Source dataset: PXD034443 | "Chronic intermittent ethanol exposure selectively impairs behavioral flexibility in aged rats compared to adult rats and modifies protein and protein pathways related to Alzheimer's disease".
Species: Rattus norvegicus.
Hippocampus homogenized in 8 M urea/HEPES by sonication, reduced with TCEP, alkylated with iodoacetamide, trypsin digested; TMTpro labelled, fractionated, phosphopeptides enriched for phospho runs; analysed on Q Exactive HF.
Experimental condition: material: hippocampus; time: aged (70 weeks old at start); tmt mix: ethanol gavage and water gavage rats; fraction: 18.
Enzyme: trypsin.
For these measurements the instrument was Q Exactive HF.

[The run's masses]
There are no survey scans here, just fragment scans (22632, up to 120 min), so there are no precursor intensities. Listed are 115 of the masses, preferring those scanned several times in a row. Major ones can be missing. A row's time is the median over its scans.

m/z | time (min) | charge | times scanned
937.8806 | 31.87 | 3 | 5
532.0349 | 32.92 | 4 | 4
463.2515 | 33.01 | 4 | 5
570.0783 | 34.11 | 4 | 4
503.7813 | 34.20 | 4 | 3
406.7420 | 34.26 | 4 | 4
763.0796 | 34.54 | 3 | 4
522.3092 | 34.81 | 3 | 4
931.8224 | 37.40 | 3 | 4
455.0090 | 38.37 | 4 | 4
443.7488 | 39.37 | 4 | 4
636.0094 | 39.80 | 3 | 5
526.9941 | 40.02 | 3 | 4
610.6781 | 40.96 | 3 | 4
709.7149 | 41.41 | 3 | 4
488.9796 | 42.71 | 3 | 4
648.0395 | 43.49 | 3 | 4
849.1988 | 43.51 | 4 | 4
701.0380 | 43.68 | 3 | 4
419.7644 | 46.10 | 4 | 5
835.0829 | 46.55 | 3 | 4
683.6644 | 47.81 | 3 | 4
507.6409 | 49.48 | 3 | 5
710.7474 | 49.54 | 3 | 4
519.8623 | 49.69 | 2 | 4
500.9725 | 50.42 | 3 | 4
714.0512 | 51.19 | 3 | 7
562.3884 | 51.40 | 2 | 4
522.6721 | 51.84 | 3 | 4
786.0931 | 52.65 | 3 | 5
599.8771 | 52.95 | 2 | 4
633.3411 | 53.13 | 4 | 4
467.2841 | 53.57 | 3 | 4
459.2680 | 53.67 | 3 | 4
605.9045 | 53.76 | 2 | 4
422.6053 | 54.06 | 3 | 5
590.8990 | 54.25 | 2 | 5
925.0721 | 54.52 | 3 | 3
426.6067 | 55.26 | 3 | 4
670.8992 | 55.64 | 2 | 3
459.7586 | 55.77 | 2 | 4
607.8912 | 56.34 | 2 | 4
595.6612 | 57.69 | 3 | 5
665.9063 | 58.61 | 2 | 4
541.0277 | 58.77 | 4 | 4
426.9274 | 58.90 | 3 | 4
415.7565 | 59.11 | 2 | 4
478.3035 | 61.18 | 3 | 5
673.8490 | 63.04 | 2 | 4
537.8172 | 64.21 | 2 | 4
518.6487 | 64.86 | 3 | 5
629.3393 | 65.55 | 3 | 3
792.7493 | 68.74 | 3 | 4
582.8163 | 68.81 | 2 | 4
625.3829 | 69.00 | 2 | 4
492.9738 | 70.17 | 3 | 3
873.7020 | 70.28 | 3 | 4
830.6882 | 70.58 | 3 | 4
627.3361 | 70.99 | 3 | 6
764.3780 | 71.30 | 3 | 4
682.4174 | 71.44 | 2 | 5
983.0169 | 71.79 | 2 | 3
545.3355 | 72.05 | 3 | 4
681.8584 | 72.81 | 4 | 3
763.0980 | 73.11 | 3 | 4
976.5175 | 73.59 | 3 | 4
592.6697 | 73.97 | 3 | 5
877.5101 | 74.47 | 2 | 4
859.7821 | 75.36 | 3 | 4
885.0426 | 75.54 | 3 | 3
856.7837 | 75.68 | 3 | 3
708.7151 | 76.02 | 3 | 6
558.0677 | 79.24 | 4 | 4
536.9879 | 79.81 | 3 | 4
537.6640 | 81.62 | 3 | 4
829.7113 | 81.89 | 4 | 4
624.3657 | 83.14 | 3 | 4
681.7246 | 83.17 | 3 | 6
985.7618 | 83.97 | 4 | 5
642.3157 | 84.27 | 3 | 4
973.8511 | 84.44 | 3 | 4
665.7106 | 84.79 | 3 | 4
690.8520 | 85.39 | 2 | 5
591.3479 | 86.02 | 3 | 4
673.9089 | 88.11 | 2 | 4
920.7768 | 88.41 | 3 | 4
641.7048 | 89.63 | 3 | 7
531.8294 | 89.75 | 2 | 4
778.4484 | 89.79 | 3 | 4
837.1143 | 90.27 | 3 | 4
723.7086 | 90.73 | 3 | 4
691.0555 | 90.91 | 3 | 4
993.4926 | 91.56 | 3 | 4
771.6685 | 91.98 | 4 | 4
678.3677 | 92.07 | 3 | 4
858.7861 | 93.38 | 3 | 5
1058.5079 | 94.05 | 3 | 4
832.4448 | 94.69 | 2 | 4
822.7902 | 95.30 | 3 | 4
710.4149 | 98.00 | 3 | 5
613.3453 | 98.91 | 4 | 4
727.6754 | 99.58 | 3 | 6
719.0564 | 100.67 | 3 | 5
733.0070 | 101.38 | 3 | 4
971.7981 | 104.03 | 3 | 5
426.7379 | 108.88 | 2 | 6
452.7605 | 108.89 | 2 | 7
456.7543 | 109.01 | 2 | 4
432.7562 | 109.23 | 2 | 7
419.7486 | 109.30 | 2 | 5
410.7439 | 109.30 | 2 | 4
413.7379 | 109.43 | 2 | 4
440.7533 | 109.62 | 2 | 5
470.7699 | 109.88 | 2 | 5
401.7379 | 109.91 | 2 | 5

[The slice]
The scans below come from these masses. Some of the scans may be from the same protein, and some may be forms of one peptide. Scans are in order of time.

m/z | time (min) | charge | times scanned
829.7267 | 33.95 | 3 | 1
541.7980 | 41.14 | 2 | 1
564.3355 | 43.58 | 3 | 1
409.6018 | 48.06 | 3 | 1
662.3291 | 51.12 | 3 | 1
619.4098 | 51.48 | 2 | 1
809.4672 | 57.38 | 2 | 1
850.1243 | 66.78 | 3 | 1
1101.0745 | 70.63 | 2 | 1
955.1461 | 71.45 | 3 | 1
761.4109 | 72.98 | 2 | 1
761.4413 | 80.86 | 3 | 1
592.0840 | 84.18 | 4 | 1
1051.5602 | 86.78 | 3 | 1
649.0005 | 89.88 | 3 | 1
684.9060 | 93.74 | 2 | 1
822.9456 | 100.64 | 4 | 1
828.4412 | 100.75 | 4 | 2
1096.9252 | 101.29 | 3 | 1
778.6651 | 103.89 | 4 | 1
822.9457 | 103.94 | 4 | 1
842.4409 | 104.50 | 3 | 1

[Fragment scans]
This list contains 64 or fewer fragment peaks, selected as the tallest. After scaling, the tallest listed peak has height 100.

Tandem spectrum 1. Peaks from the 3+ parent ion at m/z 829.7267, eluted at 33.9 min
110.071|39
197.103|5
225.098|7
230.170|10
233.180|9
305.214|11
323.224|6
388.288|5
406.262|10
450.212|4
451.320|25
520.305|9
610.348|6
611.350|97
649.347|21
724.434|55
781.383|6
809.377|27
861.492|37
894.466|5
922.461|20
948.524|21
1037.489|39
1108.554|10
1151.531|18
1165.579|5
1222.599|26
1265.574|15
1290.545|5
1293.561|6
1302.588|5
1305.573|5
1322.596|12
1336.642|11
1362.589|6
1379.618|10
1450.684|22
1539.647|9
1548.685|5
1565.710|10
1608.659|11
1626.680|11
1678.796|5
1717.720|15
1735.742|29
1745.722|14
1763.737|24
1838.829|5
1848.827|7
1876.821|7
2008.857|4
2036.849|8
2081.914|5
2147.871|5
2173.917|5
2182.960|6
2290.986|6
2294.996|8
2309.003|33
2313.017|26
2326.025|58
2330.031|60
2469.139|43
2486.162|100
Fragment annotation: 611.350 = y2 | 724.434 = y3 | 1037.489 = b6 | 110.071 = imm H | 861.492 = y4 | 1735.742 = a13 | 809.377 = b4 | 1222.599 = y8 | 451.320 = y1 | 1763.737 = b13 | 1450.684 = y10 | 948.524 = y5 | 649.347 = b3 | 922.461 = b5 | 1151.531 = b7 | 1265.574 = b8 | 1745.722 = b13-H2O | 1322.596 = b9 | 1608.659 = b12-H2O | 1336.642 = y9 | 1626.680 = b12 | 305.214 = tag ion | 406.262 = b1 | 1379.618 = b10 | 1108.554 = y6 | 1565.710 = y11 | 520.305 = b2 | 1539.647 = b11 | 2036.849 = b15 | 225.098 = int(SH) | 1848.827 = a14 | 1876.821 = b14 | 1362.589 = b10-NH3 | 781.383 = a4 | 1165.579 = y7 | 197.103 = int(SH-CO) | 1548.685 = y11-NH3 | 1838.829 = y13 | 2081.914 = y15 | 894.466 = a5 | 1678.796 = y12 | 1305.573 = b9-NH3 | 2008.857 = a15
Assignment: [+304.2071]-TNEC[+57.0215]LDNNGGC[+57.0215]SHIC[+57.0215]K[+304.2071], probability 99%

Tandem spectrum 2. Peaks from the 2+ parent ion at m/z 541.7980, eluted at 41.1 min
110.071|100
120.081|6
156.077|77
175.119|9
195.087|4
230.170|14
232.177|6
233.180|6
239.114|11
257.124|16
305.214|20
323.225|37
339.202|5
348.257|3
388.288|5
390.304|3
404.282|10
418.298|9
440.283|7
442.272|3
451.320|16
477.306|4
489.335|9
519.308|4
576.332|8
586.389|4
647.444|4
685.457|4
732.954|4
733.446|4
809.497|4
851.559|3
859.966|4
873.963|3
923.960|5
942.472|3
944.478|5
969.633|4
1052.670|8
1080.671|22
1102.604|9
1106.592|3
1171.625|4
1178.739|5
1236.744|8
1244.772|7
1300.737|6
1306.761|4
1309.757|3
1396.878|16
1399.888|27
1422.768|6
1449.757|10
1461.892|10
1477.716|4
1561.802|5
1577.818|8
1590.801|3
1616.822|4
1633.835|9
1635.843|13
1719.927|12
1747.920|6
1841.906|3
Fragment annotation: none
Assignment: no peptide assigned

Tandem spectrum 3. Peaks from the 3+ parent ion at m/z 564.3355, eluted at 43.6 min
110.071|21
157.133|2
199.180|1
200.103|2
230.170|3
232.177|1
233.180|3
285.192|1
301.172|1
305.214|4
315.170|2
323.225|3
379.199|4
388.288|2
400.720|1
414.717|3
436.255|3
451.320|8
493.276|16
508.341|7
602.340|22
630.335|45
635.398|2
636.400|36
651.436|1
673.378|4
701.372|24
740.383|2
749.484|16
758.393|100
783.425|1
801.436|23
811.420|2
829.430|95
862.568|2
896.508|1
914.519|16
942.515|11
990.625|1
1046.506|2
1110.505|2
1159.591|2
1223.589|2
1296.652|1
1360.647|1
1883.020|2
Fragment annotation: 758.393 = b5 | 829.430 = b6 | 630.335 = b3 | 636.400 = y4 | 701.372 = b4 | 801.436 = a6 | 602.340 = a3 | 110.071 = imm H | 493.276 = b2 | 749.484 = y5 | 914.519 = a7 | 942.515 = b7 | 451.320 = y1 | 508.341 = y2 | 673.378 = a4 | 305.214 = tag ion | 436.255 = b1 | 862.568 = y6 | 740.383 = b5-H2O | 200.103 = int(AGA) | 811.420 = b6-H2O | 990.625 = y8
Assignment: [+304.2071]-MGHAGAIIAGGK[+304.2071], probability 99%

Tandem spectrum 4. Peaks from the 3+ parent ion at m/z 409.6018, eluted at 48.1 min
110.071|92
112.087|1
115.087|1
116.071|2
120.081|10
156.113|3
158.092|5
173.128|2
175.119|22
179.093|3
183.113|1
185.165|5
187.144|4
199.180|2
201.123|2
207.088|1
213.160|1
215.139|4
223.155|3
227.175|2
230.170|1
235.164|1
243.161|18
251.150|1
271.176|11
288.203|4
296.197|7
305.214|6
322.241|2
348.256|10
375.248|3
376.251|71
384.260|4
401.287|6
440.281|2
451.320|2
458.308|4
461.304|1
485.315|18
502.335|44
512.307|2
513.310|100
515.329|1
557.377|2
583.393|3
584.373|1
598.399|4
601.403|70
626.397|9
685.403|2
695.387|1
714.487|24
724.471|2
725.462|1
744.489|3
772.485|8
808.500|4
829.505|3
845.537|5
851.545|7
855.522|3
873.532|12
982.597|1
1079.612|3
Fragment annotation: 513.310 = b2 | 110.071 = imm H | 376.251 = b1 | 601.403 = y5 | 502.335 = y4 | 714.487 = y6 | 175.119 = y1 | 485.315 = a2 | 271.176 = y2-NH3 | 348.256 = a1 | 626.397 = b3 | 851.545 = y7 | 401.287 = y3 | 305.214 = tag ion | 185.165 = int(IV-CO) | 158.092 = y1-NH3 | 215.139 = int(TL) | 808.500 = b5-H2O | 288.203 = y2 | 187.144 = int(TL-CO) | 384.260 = y3-NH3 | 598.399 = a3 | 583.393 = y5-H2O | 223.155 = int(HI-CO) | 199.180 = int(LL-CO) | 201.123 = int(VT) | 173.128 = int(VT-CO) | 227.175 = int(LL) | 213.160 = int(IV) | 251.150 = int(HI) | 112.087 = imm R-NH3 | 584.373 = y5-NH3 | 183.113 = int(VT-H2O) | 725.462 = b4
Assignment: [+304.2071]-AHIVTLLR, probability 99%

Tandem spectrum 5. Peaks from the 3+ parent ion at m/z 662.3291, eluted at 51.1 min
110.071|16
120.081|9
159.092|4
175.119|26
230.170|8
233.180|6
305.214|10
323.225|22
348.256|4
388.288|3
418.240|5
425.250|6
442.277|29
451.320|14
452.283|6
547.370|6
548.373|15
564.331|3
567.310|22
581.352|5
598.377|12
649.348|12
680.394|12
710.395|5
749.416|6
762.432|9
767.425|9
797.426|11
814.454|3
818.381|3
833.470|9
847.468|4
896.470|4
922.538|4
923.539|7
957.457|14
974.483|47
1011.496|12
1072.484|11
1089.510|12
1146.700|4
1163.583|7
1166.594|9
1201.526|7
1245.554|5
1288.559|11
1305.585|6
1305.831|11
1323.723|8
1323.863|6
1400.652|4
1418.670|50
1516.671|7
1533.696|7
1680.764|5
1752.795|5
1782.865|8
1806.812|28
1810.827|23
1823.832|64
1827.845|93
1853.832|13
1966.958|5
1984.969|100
Fragment annotation: 1984.969 = parent | 1418.670 = y12 | 974.483 = y8 | 442.277 = y4 | 175.119 = y1 | 567.310 = b2 | 957.457 = y8-NH3 | 1089.510 = y9 | 1011.496 = b6 | 598.377 = y5 | 680.394 = b3 | 797.426 = y7-NH3 | 1072.484 = y9-NH3 | 1288.559 = y11-NH3 | 305.214 = tag ion | 120.081 = imm F | 767.425 = b4 | 1533.696 = y13 | 1201.526 = y10-NH3 | 1516.671 = y13-NH3 | 749.416 = b4-H2O | 1305.585 = y11 | 425.250 = y4-NH3 | 452.283 = b1 | 710.395 = y6-NH3 | 581.352 = y5-NH3 | 1680.764 = b12-NH3 | 896.470 = b5 | 1400.652 = y12-H2O | 814.454 = y7
Assignment: [+304.2071]-FDLSEN[+0.9840]C[+57.0215]SERPGLR, probability 99%

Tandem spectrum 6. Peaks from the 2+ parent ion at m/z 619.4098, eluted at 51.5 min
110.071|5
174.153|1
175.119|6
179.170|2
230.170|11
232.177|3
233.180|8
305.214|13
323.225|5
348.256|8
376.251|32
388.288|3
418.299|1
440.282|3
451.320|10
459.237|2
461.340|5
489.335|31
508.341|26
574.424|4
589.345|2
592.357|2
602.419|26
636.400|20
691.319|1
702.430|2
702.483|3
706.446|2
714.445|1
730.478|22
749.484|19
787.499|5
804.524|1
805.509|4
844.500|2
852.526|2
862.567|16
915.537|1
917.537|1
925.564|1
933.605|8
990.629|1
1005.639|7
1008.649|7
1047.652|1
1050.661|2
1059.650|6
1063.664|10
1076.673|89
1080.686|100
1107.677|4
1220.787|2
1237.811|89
Against scan 3, the neutral mass is about 453.18 Da lighter. The peaks in common include scan 3's y1, y2, y4, y5 and y6. Moved by the same mass: scan 3's b6 to 376.251 (b1 here), b7 to 489.335 (b2 here).
Fragment annotation: 1237.811 = parent | 376.251 = b1 | 489.335 = b2 | 508.341 = y2 | 602.419 = b3 | 730.478 = b5 | 636.400 = y4 | 749.484 = y5 | 862.567 = y6 | 305.214 = tag ion | 451.320 = y1 | 348.256 = a1 | 787.499 = b6 | 461.340 = a2 | 574.424 = a3 | 702.483 = a5
Assignment: [+304.2071]-AIIAGGK[+304.2071], probability 95%

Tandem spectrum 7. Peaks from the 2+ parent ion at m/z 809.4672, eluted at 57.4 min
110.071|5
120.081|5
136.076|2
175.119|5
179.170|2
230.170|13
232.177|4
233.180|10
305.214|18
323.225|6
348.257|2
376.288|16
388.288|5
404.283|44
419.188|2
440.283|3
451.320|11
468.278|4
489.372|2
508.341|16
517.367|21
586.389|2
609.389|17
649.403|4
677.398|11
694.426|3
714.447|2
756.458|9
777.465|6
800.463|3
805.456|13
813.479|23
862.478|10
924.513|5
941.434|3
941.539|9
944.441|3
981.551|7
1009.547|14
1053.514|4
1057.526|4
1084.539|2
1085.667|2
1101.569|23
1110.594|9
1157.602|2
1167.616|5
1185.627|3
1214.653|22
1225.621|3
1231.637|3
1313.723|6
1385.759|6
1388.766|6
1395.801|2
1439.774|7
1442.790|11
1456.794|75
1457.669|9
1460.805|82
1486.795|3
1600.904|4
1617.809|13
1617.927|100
Fragment annotation: 1617.927 = parent | 404.283 = b1 | 1101.569 = y7 | 813.479 = y5 | 1214.653 = y8 | 517.367 = b2 | 305.214 = tag ion | 609.389 = y3 | 376.288 = a1 | 508.341 = y2 | 1009.547 = b6 | 805.456 = b4 | 451.320 = y1 | 677.398 = b3 | 862.478 = b5 | 1110.594 = b7 | 941.539 = y6 | 756.458 = y4 | 981.551 = a6 | 777.465 = a4 | 924.513 = y6-NH3 | 120.081 = imm F | 1167.616 = b8 | 649.403 = a3 | 800.463 = parent-H2O^2 | 489.372 = a2 | 1084.539 = y7-NH3
Assignment: [+304.2071]-VIC[+57.0215]QGFTGK[+304.2071], probability 99%

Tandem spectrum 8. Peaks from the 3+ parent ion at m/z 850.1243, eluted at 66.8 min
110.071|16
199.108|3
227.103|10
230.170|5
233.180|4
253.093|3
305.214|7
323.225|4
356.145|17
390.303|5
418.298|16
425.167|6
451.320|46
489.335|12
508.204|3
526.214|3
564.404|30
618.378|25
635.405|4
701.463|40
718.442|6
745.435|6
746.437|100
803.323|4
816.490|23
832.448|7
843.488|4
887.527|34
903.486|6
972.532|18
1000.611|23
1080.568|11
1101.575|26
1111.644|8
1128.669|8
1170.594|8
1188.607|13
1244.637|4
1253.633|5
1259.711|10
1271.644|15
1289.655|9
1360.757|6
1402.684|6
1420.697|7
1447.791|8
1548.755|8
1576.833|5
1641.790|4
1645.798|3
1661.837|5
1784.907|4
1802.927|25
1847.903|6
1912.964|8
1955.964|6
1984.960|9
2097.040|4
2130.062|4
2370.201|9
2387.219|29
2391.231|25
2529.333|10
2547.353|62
Fragment annotation: 746.437 = b4 | 451.320 = y1 | 701.463 = y3 | 887.527 = y5 | 564.404 = y2 | 1101.575 = b7 | 618.378 = b3 | 1802.927 = y13 | 816.490 = y4 | 1000.611 = y6 | 972.532 = b6 | 356.145 = int(PEE) | 110.071 = imm H | 418.298 = b1 | 1271.644 = b9-H2O | 1188.607 = b8 | 489.335 = b2 | 227.103 = int(PE) | 1259.711 = y8 | 1984.960 = b15 | 1289.655 = b9 | 1170.594 = b8-H2O | 1128.669 = y7 | 1111.644 = y7-NH3 | 1447.791 = y10 | 1548.755 = b11 | 1912.964 = y14-H2O | 305.214 = tag ion | 1420.697 = b10 | 718.442 = a4 | 1847.903 = b14 | 1402.684 = b10-H2O | 1360.757 = y9 | 390.303 = a1 | 1576.833 = y11 | 1661.837 = b12 | 843.488 = b5 | 1784.907 = y13-H2O | 199.108 = int(PE-CO) | 253.093 = int(DH)
Assignment: [+304.2071]-LAEQPEESTMQLADHIK[+304.2071], probability 99%

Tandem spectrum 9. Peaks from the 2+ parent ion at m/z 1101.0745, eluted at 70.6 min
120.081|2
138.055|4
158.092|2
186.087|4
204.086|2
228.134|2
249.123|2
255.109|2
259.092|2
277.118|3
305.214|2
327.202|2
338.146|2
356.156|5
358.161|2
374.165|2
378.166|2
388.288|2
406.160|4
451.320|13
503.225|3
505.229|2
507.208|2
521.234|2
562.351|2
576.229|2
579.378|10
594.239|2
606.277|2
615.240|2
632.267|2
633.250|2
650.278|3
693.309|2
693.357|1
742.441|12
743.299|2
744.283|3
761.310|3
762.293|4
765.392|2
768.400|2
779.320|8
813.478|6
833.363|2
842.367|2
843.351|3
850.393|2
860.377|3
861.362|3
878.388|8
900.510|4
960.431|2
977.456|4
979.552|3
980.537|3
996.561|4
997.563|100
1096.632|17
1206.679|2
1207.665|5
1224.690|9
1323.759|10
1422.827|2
Fragment annotation: 997.563 = y6 | 1096.632 = y7 | 451.320 = y1 | 742.441 = y3 | 1323.759 = y9 | 579.378 = y2 | 1224.690 = y8 | 878.388 = b8 | 779.320 = b7 | 813.478 = y4 | 1207.665 = y8-NH3 | 356.156 = b4-H2O | 900.510 = y5 | 186.087 = b2 | 406.160 = int(FEE) | 762.293 = b7-NH3 | 977.456 = b9 | 860.377 = b8-H2O | 861.362 = b8-NH3 | 650.278 = b6 | 761.310 = b7-H2O | 979.552 = y6-H2O | 277.118 = int(FE) | 503.225 = b5-H2O | 980.537 = y6-NH3 | 1422.827 = y10 | 507.208 = int(TFEE) | 505.229 = int(FEEV) | 305.214 = tag ion | 562.351 = y2-NH3 | 228.134 = int(VQ) | 158.092 = a2 | 120.081 = imm F | 358.161 = int(EEV) | 255.109 = b3-H2O | 259.092 = int(EE) | 960.431 = b9-NH3 | 633.250 = b6-NH3 | 521.234 = b5 | 327.202 = int(VVQ) | 850.393 = a8 | 249.123 = int(TF) | 1206.679 = y8-H2O | 632.267 = b6-H2O | 378.166 = int(TFE) | 374.165 = b4
Assignment: NASTFEEVVQVPSAYQK[+304.2071], probability 99%

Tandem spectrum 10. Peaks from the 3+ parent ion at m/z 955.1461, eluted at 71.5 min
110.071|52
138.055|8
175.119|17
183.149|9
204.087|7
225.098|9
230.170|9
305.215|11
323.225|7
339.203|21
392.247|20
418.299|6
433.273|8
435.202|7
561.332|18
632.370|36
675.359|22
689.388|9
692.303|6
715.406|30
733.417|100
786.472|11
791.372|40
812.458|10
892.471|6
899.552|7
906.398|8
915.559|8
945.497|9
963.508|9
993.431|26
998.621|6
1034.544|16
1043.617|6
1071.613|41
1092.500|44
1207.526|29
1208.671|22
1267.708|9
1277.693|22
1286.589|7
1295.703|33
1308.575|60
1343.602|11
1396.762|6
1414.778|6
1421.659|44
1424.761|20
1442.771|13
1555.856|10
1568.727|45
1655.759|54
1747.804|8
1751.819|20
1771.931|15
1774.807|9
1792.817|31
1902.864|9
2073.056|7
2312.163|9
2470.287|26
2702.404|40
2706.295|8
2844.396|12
Fragment annotation: 733.417 = b5 | 1308.575 = y11 | 1655.759 = y14 | 110.071 = imm H | 1568.727 = y13 | 1092.500 = y9 | 1421.659 = y12 | 1071.613 = b8 | 791.372 = y6 | 632.370 = b4 | 1295.703 = b10 | 1792.817 = y15 | 715.406 = b5-H2O | 1207.526 = y10 | 993.431 = y8 | 1277.693 = b10-H2O | 1208.671 = b9 | 339.203 = int(PIQ) | 1424.761 = b11-H2O | 561.332 = b3 | 175.119 = y1 | 1771.931 = b14 | 1442.771 = b11 | 305.215 = tag ion | 812.458 = b6-H2O | 1555.856 = b12 | 1267.708 = a10 | 1774.807 = y15-H2O | 1902.864 = y16-H2O | 225.098 = int(HS) | 906.398 = y7 | 433.273 = b2 | 2073.056 = b17 | 435.202 = y3 | 692.303 = y5 | 1043.617 = a8 | 1414.778 = a11
Assignment: [+304.2071]-GAQATPIQHSFLTDVSDVQEMER, probability 99%

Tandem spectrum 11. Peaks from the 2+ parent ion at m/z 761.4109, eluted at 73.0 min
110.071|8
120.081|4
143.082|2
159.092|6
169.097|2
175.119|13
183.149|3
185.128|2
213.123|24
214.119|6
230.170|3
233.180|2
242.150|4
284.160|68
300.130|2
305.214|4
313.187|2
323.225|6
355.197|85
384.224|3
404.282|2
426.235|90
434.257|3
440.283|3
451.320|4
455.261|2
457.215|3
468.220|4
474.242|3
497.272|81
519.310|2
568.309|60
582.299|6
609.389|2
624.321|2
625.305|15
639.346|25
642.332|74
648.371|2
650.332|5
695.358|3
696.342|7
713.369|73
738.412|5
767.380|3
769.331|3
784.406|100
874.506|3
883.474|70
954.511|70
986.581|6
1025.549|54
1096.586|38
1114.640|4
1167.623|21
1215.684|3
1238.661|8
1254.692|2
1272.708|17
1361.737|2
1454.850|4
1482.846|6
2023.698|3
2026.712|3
Fragment annotation: 784.406 = y10 | 426.235 = b5 | 355.197 = b4 | 497.272 = b6 | 642.332 = y8 | 713.369 = y9 | 954.511 = y12 | 883.474 = y11 | 284.160 = b3 | 568.309 = b7 | 1025.549 = y13 | 1096.586 = y14 | 639.346 = b8 | 213.123 = b2 | 1167.623 = y15 | 625.305 = y8-NH3 | 175.119 = y1 | 1238.661 = y16 | 696.342 = y9-NH3 | 214.119 = int(AAA) | 738.412 = b9 | 242.150 = int(VAA) | 457.215 = y6-NH3 | 767.380 = y10-NH3 | 474.242 = y6 | 313.187 = int(VAAA) | 169.097 = int(AP) | 185.128 = a2 | 143.082 = int(AA)
Assignment: [+42.0106]-AVAAAAAAVAAPAGGGGAR, probability 99%

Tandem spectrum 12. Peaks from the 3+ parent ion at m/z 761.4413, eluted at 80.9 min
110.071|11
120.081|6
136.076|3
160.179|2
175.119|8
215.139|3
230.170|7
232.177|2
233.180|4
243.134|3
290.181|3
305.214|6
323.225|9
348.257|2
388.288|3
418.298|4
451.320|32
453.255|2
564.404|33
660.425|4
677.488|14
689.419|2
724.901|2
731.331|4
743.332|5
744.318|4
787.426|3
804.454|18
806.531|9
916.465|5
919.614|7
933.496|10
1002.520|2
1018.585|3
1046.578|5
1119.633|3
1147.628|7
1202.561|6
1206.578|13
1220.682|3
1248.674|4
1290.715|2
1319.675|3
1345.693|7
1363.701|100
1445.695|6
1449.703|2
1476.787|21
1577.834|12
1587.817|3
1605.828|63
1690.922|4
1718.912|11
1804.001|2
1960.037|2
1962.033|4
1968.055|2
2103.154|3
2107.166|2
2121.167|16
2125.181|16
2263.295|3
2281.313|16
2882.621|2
Fragment annotation: 1363.701 = b9 | 1605.828 = b11 | 564.404 = y2 | 451.320 = y1 | 1476.787 = b10 | 804.454 = b4 | 677.488 = y3 | 1577.834 = a11 | 1718.912 = b12 | 933.496 = b5 | 806.531 = y4 | 1147.628 = b7 | 1345.693 = b9-H2O | 919.614 = y5 | 305.214 = tag ion | 1046.578 = b6 | 916.465 = b5-NH3 | 1690.922 = a12 | 1248.674 = b8 | 243.134 = int(EL) | 1119.633 = a7 | 787.426 = b4-NH3 | 1018.585 = a6 | 1587.817 = b11-H2O | 1220.682 = a8 | 215.139 = int(LT)
Assignment: [+304.2071]-ERVDELTTDLEILK[+304.2071], probability 98%

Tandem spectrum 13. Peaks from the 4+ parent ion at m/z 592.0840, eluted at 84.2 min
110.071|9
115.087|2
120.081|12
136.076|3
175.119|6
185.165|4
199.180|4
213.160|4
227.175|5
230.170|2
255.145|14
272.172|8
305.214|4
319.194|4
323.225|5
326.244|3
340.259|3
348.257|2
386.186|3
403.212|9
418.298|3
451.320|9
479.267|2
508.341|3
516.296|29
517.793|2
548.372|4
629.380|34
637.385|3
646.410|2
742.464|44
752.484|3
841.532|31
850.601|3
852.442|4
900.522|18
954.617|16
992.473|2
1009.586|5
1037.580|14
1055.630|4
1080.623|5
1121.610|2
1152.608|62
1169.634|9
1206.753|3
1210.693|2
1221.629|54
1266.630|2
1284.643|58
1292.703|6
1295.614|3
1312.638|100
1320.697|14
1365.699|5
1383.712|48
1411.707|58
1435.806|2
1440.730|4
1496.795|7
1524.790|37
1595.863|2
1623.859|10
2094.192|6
Fragment annotation: 1312.638 = b9 | 1152.608 = b8 | 1284.643 = a9 | 1411.707 = b10 | 1383.712 = a10 | 742.464 = y6 | 1524.790 = b11 | 629.380 = y5 | 841.532 = y7 | 516.296 = y4 | 900.522 = b6 | 954.617 = y8 | 1037.580 = b7 | 255.145 = y2-NH3 | 1623.859 = b12 | 110.071 = imm H | 403.212 = y3 | 272.172 = y2 | 1496.795 = a11 | 175.119 = y1 | 1009.586 = a7 | 227.175 = int(LL) | 199.180 = int(LL-CO) | 185.165 = int(VL-CO) | 305.214 = tag ion | 213.160 = int(VL) | 326.244 = int(LVL) | 386.186 = y3-NH3 | 418.298 = b1 | 1295.614 = b9-NH3 | 340.259 = int(LLL) | 1595.863 = a12
Assignment: [+304.2071]-LRPGGDHDC[+57.0215]VLVLLLMPR, probability 99%

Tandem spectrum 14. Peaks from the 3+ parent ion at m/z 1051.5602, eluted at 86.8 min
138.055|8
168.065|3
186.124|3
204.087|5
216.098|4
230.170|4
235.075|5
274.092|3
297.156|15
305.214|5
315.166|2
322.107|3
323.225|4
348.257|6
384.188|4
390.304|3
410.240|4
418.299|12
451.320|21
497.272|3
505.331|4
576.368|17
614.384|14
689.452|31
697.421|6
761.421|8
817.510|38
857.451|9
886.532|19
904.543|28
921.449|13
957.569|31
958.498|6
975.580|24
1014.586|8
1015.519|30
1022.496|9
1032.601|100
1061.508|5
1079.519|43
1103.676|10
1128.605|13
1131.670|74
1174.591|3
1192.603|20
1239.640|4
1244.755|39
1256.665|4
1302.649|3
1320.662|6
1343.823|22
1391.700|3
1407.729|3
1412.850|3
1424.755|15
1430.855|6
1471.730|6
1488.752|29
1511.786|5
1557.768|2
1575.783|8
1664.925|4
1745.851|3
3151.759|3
Fragment annotation: 1032.601 = b8 | 1131.670 = b9 | 1079.519 = y6 | 1244.755 = b10 | 817.510 = b5 | 689.452 = b4 | 957.569 = b7-H2O | 1015.519 = y6-CH4SO | 1488.752 = y10 | 904.543 = b6 | 975.580 = b7 | 1343.823 = b11 | 451.320 = y1 | 1192.603 = y7 | 886.532 = b6-H2O | 576.368 = b3 | 297.156 = int(PAQ) | 1424.755 = y10-CH4SO | 614.384 = y2 | 921.449 = y4 | 1128.605 = y7-CH4SO | 418.299 = b1 | 1103.676 = a9 | 857.451 = y4-CH4SO | 1022.496 = y5 | 1014.586 = b8-H2O | 761.421 = y3 | 1575.783 = y11 | 1430.855 = b12 | 1320.662 = y8 | 958.498 = y5-CH4SO | 697.421 = y3-CH4SO | 1471.730 = y10-NH3 | 1511.786 = y11-CH4SO | 1061.508 = y6-H2O | 235.075 = int(SM[+15.9949]) | 305.214 = tag ion | 505.331 = b2 | 216.098 = int(QS) | 384.188 = int(SPAQ) | 1664.925 = b14 | 1256.665 = y8-CH4SO | 410.240 = int(PAQL) | 322.107 = int(SM[+15.9949]S) | 1302.649 = y8-H2O | 1745.851 = y13-CH4SO | 390.304 = a1 | 1391.700 = y9 | 1174.591 = y7-H2O | 1412.850 = b12-H2O | 315.166 = int(SAGV) | 1557.768 = y11-H2O
Assignment: [+304.2071]-ISALQSAGVIVSM[+15.9949]SPAQLGTC[+57.0215]M[+15.9949]YK[+304.2071], probability 99%

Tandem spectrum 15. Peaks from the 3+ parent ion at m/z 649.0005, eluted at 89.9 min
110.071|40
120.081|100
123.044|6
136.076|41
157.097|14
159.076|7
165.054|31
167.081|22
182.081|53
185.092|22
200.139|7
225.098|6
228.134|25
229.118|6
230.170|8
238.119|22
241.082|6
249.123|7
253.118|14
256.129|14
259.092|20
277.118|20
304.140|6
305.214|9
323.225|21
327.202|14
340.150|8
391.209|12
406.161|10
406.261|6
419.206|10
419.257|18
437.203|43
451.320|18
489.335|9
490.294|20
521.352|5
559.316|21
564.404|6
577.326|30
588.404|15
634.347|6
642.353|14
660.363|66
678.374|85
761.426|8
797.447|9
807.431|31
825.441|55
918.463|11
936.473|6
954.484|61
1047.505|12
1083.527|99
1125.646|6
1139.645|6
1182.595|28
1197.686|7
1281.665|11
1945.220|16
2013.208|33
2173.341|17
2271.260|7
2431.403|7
Fragment annotation: 120.081 = imm F | 1083.527 = b7 | 678.374 = b4 | 660.363 = b4-H2O | 954.484 = b6 | 825.441 = b5 | 182.081 = y1 | 437.203 = y4 | 136.076 = imm Y | 807.431 = b5-H2O | 577.326 = b3 | 1182.595 = b8 | 228.134 = int(VQ) | 238.119 = int(PSA-H2O) | 185.092 = int(PS) | 167.081 = int(PS-H2O) | 559.316 = b3-H2O | 490.294 = b2 | 277.118 = int(FE) | 259.092 = int(EE) | 419.257 = b1 | 253.118 = y2 | 256.129 = int(PSA) | 327.202 = int(VVQ) | 157.097 = int(PS-CO) | 1281.665 = b9 | 406.161 = int(FEE) | 305.214 = tag ion | 797.447 = a5 | 340.150 = y3 | 249.123 = int(TF) | 200.139 = int(VQ-CO) | 159.076 = int(AS) | 936.473 = b6-H2O | 241.082 = int(EE-H2O) | 229.118 = int(EV)
Assignment: [+304.2071]-NASTFEEVVQVPSAY, probability 99%

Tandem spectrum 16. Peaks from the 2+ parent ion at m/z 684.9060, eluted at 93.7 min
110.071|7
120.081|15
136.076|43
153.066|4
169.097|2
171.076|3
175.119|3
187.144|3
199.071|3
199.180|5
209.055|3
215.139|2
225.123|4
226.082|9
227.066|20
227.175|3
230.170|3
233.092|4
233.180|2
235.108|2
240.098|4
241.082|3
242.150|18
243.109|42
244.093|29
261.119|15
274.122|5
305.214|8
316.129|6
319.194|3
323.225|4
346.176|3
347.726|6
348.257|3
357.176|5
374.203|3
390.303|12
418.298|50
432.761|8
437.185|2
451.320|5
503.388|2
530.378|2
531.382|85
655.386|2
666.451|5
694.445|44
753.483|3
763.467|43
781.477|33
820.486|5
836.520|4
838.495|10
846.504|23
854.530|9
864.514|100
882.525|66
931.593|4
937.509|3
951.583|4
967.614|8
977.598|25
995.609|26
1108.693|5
Fragment annotation: 864.514 = b5-H2O | 531.382 = b2 | 882.525 = b5 | 418.298 = b1 | 694.445 = b3 | 763.467 = b4-H2O | 136.076 = imm Y | 243.109 = y2-H2O | 781.477 = b4 | 244.093 = y2-NH3 | 995.609 = b6 | 977.598 = b6-H2O | 242.150 = int(LQ) | 261.119 = y2 | 390.303 = a1 | 854.530 = a5 | 967.614 = a6 | 305.214 = tag ion | 199.180 = int(LL-CO) | 666.451 = a3 | 1108.693 = b7 | 357.176 = y3-NH3 | 753.483 = a4 | 227.175 = int(LL) | 374.203 = y3 | 187.144 = int(TL-CO) | 503.388 = a2 | 215.139 = int(TL)
Assignment: [+304.2071]-IIYSTLLQN, probability 99%

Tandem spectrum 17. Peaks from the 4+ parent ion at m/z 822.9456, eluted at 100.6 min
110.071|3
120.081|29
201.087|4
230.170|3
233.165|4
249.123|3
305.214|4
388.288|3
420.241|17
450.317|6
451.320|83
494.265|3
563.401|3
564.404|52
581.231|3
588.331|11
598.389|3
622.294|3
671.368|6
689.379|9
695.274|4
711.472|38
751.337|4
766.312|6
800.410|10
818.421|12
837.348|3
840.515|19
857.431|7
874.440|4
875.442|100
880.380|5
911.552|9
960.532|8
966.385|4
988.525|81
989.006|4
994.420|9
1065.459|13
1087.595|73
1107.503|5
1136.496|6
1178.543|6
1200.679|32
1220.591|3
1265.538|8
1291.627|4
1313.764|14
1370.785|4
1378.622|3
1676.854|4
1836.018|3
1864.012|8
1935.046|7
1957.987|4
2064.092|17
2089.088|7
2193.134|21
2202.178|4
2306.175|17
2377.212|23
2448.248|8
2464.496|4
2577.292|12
Fragment annotation: 875.442 = b6 | 451.320 = y1 | 988.525 = b7 | 1087.595 = b8 | 564.404 = y2 | 711.472 = y3 | 1200.679 = b9 | 120.081 = imm F | 2193.134 = b19 | 840.515 = y4 | 420.241 = b1 | 2064.092 = b18 | 1313.764 = b10 | 818.421 = b5 | 588.331 = b3 | 800.410 = b5-H2O | 689.379 = b4 | 911.552 = y5 | 960.532 = a7 | 1864.012 = b16 | 1935.046 = b17 | 2089.088 = y17 | 857.431 = b6-H2O | 671.368 = b4-H2O | 1370.785 = b11 | 201.087 = int(AE) | 2202.178 = y18 | 1957.987 = y16-H2O | 1676.854 = y13 | 305.214 = tag ion | 1836.018 = a16 | 110.071 = imm H
Assignment: [+304.2071]-DPATEGIVLIGEIGGHAEENAAEFLK[+304.2071], probability 99%

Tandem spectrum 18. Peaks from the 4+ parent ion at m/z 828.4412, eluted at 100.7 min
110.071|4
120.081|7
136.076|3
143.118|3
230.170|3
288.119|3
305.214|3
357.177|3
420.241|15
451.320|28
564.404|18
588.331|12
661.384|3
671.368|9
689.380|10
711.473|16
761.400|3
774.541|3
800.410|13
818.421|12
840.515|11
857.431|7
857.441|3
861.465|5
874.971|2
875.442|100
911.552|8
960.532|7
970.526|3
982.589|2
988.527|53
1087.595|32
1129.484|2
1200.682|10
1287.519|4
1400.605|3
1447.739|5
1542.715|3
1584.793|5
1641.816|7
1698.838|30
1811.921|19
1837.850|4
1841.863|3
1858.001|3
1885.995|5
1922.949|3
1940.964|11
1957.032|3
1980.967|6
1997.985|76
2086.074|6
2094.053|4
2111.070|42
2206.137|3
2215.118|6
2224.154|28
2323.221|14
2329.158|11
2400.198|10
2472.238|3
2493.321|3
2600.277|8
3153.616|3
Against scan 17, this peptide measures about 21.98 Da heavier. The peaks in common include scan 17's b7, b8, b9, y1, y2, y3, y4 and y5. Moved by the same mass: that scan's b18 to 2086.074, b19 to 2215.118, y13 to 1698.838, y17 to 2111.070, y18 to 2224.154.
Fragment annotation: 875.442 = b6 | 1997.985 = y16 | 988.527 = b7 | 2111.070 = y17 | 1087.595 = b8 | 1698.838 = y13 | 451.320 = y1 | 2224.154 = y18 | 1811.921 = y14 | 564.404 = y2 | 711.473 = y3 | 420.241 = b1 | 2323.221 = y19 | 800.410 = b5-H2O | 588.331 = b3 | 818.421 = b5 | 2329.158 = b20 | 1940.964 = y15 | 840.515 = y4 | 689.380 = b4 | 1200.682 = b9 | 2400.198 = b21 | 671.368 = b4-H2O | 911.552 = y5 | 2600.277 = b23 | 120.081 = imm F | 960.532 = a7 | 1641.816 = y12 | 857.431 = b6-H2O | 2086.074 = b18 | 1980.967 = y16-NH3 | 2215.118 = b19 | 1447.739 = y10 | 1584.793 = y11 | 2094.053 = y17-NH3 | 110.071 = imm H | 2206.137 = y18-H2O | 2493.321 = y21 | 305.214 = tag ion | 661.384 = a4 | 357.177 = int(GEIG) | 1922.949 = y15-H2O | 288.119 = int(TEG) | 982.589 = y6
Assignment: [+304.2071]-DPATEGIVLIGEIGGHAEENAAEFLK[+304.2071] + a sodium ion in place of a proton (+21.982 Da) (site open), probability 90%

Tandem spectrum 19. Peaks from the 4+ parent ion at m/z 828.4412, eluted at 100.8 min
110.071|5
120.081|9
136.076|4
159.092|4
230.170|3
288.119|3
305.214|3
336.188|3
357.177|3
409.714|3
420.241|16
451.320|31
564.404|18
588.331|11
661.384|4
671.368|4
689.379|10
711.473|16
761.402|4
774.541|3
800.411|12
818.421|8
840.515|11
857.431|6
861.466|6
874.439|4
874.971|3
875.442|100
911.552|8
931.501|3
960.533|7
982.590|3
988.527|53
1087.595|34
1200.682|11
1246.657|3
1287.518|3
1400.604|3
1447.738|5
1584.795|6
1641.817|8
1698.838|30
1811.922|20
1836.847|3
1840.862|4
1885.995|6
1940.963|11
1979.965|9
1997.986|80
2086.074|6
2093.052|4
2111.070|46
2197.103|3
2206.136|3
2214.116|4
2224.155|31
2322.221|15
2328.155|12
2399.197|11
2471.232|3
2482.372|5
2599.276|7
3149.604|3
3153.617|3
Same precursor as scan 18 and at about the same time. The peaks in common include scan 18's y11, y12, y13, y14, y15, y16, y17 and y18.
Fragment annotation: 875.442 = b6 | 1997.986 = y16 | 988.527 = b7 | 2111.070 = y17 | 1087.595 = b8 | 451.320 = y1 | 2224.155 = y18 | 1698.838 = y13 | 1811.922 = y14 | 564.404 = y2 | 420.241 = b1 | 711.473 = y3 | 800.411 = b5-H2O | 1940.963 = y15 | 588.331 = b3 | 1200.682 = b9 | 840.515 = y4 | 689.379 = b4 | 120.081 = imm F | 1979.965 = y16-H2O | 818.421 = b5 | 911.552 = y5 | 1641.817 = y12 | 960.533 = a7 | 1584.795 = y11 | 2086.074 = b18 | 857.431 = b6-H2O | 1447.738 = y10 | 110.071 = imm H | 671.368 = b4-H2O | 2093.052 = y17-H2O | 661.384 = a4 | 2471.232 = b22 | 2206.136 = y18-H2O | 288.119 = int(TEG) | 357.177 = int(GEIG) | 305.214 = tag ion | 2197.103 = b19-H2O | 982.590 = y6
Assignment: [+304.2071]-DPATEGIVLIGEIGGHAEENAAEFLK[+304.2071] and a sodium ion in place of a proton (+21.982 Da), position not fixed by the fragments, probability 90%

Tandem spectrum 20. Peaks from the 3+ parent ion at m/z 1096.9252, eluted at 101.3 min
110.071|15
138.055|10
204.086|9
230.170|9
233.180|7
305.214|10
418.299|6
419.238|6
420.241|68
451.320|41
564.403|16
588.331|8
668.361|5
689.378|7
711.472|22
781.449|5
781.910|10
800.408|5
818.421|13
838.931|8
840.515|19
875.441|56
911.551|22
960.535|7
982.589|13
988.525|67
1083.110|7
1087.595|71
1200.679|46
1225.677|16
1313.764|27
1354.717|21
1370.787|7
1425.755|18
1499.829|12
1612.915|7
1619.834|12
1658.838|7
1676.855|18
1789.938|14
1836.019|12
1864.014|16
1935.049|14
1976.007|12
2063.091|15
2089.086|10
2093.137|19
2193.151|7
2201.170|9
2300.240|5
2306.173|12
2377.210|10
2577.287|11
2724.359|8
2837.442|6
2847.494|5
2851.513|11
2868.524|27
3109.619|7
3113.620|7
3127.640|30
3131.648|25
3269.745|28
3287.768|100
Same neutral mass as scan 17, at another charge. The peaks in common include scan 17's b19, y1, y2, y3, y4, y5, y13 and y17.
Fragment annotation: 1087.595 = b8 | 420.241 = b1 | 988.525 = b7 | 875.441 = b6 | 1200.679 = b9 | 451.320 = y1 | 1313.764 = b10 | 711.472 = y3 | 911.551 = y5 | 1354.717 = y9 | 840.515 = y4 | 1425.755 = y10 | 1676.855 = y13 | 1864.014 = b16 | 1225.677 = y8 | 564.403 = y2 | 110.071 = imm H | 1935.049 = b17 | 1789.938 = y14 | 982.589 = y6 | 818.421 = b5 | 1836.019 = a16 | 1499.829 = b12 | 1619.834 = y12 | 1976.007 = y16 | 2851.513 = y25-H2O | 781.910 = y11^2 | 2089.086 = y17 | 305.214 = tag ion | 588.331 = b3 | 838.931 = y13^2 | 689.378 = b4 | 1612.915 = b13 | 960.535 = a7 | 1370.787 = b11 | 2193.151 = b19 | 1658.838 = y13-H2O | 800.408 = b5-H2O
Assignment: [+304.2071]-DPATEGIVLIGEIGGHAEENAAEFLK[+304.2071], probability 99%

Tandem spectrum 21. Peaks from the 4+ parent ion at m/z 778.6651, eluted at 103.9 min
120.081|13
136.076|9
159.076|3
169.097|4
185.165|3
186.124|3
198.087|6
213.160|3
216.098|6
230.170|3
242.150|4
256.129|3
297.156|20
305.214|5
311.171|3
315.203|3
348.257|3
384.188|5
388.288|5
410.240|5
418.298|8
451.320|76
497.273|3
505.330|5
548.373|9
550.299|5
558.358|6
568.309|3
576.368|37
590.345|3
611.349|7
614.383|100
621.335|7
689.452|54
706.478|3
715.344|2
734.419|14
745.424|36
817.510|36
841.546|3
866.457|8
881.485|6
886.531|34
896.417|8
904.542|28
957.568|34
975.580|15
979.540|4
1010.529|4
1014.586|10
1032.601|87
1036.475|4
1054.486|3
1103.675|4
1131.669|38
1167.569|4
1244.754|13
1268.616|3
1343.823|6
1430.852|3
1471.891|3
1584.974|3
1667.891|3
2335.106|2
Against scan 14, the neutral mass is about 41.03 Da lighter. The peaks in common include scan 14's b7, b8, b9, b10, b11, b12, y1 and y2.
Fragment annotation: 614.383 = y2 | 1032.601 = b8 | 451.320 = y1 | 689.452 = b4 | 1131.669 = b9 | 576.368 = b3 | 745.424 = y3 | 817.510 = b5 | 957.568 = b7-H2O | 886.531 = b6-H2O | 904.542 = b6 | 297.156 = int(PAQ) | 975.580 = b7 | 1244.754 = b10 | 1014.586 = b8-H2O | 136.076 = imm Y | 548.373 = a3 | 418.298 = b1 | 896.417 = y4 | 198.087 = int(QS-H2O) | 558.358 = b3-H2O | 216.098 = int(QS) | 1343.823 = b11 | 410.240 = int(PAQL) | 384.188 = int(SPAQ) | 305.214 = tag ion | 505.330 = b2 | 1103.675 = a9 | 1167.569 = y7 | 242.150 = int(LQ) | 169.097 = int(PA) | 1036.475 = y6-H2O | 185.165 = int(VI-CO) | 568.309 = int(PAQLGT) | 159.076 = int(SA) | 1054.486 = y6 | 256.129 = int(SPA) | 213.160 = int(VI) | 1430.852 = b12
Assignment: [+304.2071]-ISALQSAGVIVSMSPAQLGTC[+47.9847]MYK[+304.2071], probability 90%

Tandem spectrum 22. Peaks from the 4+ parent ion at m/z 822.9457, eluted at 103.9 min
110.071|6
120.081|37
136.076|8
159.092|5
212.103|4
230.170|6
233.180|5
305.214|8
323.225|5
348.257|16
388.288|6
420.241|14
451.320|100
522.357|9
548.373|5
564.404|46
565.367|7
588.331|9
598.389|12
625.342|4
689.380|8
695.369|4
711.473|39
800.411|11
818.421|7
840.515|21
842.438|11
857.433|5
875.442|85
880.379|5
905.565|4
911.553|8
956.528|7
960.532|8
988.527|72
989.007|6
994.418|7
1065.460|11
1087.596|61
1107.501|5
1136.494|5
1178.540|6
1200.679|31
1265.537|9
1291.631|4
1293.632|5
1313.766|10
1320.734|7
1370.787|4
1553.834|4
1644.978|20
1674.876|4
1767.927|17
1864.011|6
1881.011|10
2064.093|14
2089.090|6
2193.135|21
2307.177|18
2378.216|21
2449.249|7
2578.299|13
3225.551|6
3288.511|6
The same neutral mass as scan 20, at another charge, but 3 min later. Recurring here: that scan's b16, b19, y1, y2, y3, y4, y5 and y17.
Fragment annotation: 451.320 = y1 | 875.442 = b6 | 988.527 = b7 | 1087.596 = b8 | 564.404 = y2 | 711.473 = y3 | 120.081 = imm F | 1200.679 = b9 | 2378.216 = b21 | 840.515 = y4 | 2193.135 = b19 | 2307.177 = b20 | 420.241 = b1 | 2064.093 = b18 | 2578.299 = b23 | 800.411 = b5-H2O | 1313.766 = b10 | 588.331 = b3 | 911.553 = y5 | 305.214 = tag ion | 960.532 = a7 | 689.380 = b4 | 818.421 = b5 | 2449.249 = b22 | 110.071 = imm H | 1864.011 = b16 | 2089.090 = y17 | 857.433 = b6-H2O | 1370.787 = b11
Assignment: [+304.2071]-DPATEGIVLIGEIGGHAEENAAEFLK[+304.2071], probability 99%

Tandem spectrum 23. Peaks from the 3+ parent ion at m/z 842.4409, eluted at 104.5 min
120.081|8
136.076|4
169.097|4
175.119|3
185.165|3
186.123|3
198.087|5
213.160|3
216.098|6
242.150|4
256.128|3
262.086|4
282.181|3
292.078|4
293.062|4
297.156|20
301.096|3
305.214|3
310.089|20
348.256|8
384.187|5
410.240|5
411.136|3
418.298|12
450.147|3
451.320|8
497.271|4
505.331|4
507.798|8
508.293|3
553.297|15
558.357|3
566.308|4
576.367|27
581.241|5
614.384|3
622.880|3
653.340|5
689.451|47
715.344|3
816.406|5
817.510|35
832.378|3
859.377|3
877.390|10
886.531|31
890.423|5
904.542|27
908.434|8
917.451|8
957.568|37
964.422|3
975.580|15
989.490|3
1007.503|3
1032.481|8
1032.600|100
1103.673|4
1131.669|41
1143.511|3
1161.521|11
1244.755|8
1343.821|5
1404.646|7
Relative to scan 21, this peptide measures about 586.33 Da lighter. The peaks in common include scan 21's b4, b5, b6, b7, b8, b9, b10 and b11. Shifted by that mass: scan 21's y4 to 310.089 (y2 here), y7 to 581.241 (y5 here).
Fragment annotation: 1032.600 = b8 | 689.451 = b4 | 1131.669 = b9 | 957.568 = b7-H2O | 817.510 = b5 | 886.531 = b6-H2O | 904.542 = b6 | 576.367 = b3 | 297.156 = int(PAQ) | 310.089 = y2 | 975.580 = b7 | 418.298 = b1 | 877.390 = y8 | 1244.755 = b10 | 216.098 = int(QS) | 410.240 = int(PAQL) | 384.187 = int(SPAQ) | 198.087 = int(QS-H2O) | 1343.821 = b11 | 581.241 = y5 | 292.078 = y2-H2O | 262.086 = int(TC[+57.0215]) | 505.331 = b2 | 1103.673 = a9 | 242.150 = int(LQ) | 169.097 = int(PA) | 859.377 = y8-H2O | 964.422 = y9 | 450.147 = y4-H2O | 558.357 = b3-H2O | 213.160 = int(VI) | 185.165 = int(VI-CO) | 411.136 = y3 | 256.128 = int(SPA) | 305.214 = tag ion
Assignment: [+304.2071]-ISALQSAGVIVSMSPAQLGTC[+57.0215]M, probability 99%

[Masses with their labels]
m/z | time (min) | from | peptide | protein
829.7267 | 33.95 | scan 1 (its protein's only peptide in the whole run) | [+304.2071]-TNEC[+57.0215]LDNNGGC[+57.0215]SHIC[+57.0215]K[+304.2071] | Ldlr (rests on one peptide)
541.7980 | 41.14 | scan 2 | unlabelled | -
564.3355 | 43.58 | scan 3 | [+304.2071]-MGHAGAIIAGGK[+304.2071] | Suclg1
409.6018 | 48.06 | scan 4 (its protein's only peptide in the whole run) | [+304.2071]-AHIVTLLR | Atp9b (rests on one peptide)
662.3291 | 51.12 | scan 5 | [+304.2071]-FDLSEN[+0.9840]C[+57.0215]SERPGLR | Dctn1
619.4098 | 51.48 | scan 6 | [+304.2071]-AIIAGGK[+304.2071] | Suclg1
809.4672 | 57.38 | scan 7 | [+304.2071]-VIC[+57.0215]QGFTGK[+304.2071] | Suclg1
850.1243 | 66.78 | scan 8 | [+304.2071]-LAEQPEESTMQLADHIK[+304.2071] | Dctn1
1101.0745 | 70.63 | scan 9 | NASTFEEVVQVPSAYQK[+304.2071] | Cttn
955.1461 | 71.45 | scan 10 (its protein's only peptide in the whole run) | [+304.2071]-GAQATPIQHSFLTDVSDVQEMER | Ccdc28a (rests on one peptide)
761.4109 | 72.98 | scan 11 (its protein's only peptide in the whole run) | [+42.0106]-AVAAAAAAVAAPAGGGGAR | Sntb1 (rests on one peptide)
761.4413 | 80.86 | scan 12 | [+304.2071]-ERVDELTTDLEILK[+304.2071] | Dctn1
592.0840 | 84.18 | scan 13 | [+304.2071]-LRPGGDHDC[+57.0215]VLVLLLMPR | Dctn1
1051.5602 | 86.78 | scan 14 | [+304.2071]-ISALQSAGVIVSM[+15.9949]SPAQLGTC[+57.0215]M[+15.9949]YK[+304.2071] | Suclg1
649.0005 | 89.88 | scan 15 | [+304.2071]-NASTFEEVVQVPSAY | Cttn
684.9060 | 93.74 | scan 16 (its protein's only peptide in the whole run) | [+304.2071]-IIYSTLLQN | Slc25a46 (rests on one peptide)
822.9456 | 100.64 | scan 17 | [+304.2071]-DPATEGIVLIGEIGGHAEENAAEFLK[+304.2071] | Suclg1
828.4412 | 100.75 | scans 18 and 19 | [+304.2071]-DPATEGIVLIGEIGGHAEENAAEFLK[+304.2071] with a sodium ion in place of a proton (+21.982 Da); the site is not settled | Suclg1
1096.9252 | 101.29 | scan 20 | [+304.2071]-DPATEGIVLIGEIGGHAEENAAEFLK[+304.2071] | Suclg1
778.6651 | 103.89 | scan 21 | [+304.2071]-ISALQSAGVIVSMSPAQLGTC[+47.9847]MYK[+304.2071] | Suclg1
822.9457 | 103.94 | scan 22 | [+304.2071]-DPATEGIVLIGEIGGHAEENAAEFLK[+304.2071] | Suclg1
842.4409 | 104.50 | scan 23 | [+304.2071]-ISALQSAGVIVSMSPAQLGTC[+57.0215]M | Suclg1

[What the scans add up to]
- Scans 3, 6, 7, 14, 17, 18, 19, 20, 21, 22 and 23: 6 peptides of Succinate--CoA ligase [ADP/GDP-forming] subunit alpha, mitochondrial (Suclg1, P13086). These scans cover residues 58-66, 246-271, 297-308 and 315-338 of its 346 residues.
- Scans 5, 8, 12 and 13: 4 peptides of Dynactin subunit 1 (Dctn1, P28023). These scans cover residues 329-342, 596-613, 629-642 and 734-750 of its 1280 residues.
- Scans 9 and 15: 2 peptides of Src substrate cortactin (Cttn, Q66HL2). These scans cover residues 283-299 of its 509 residues.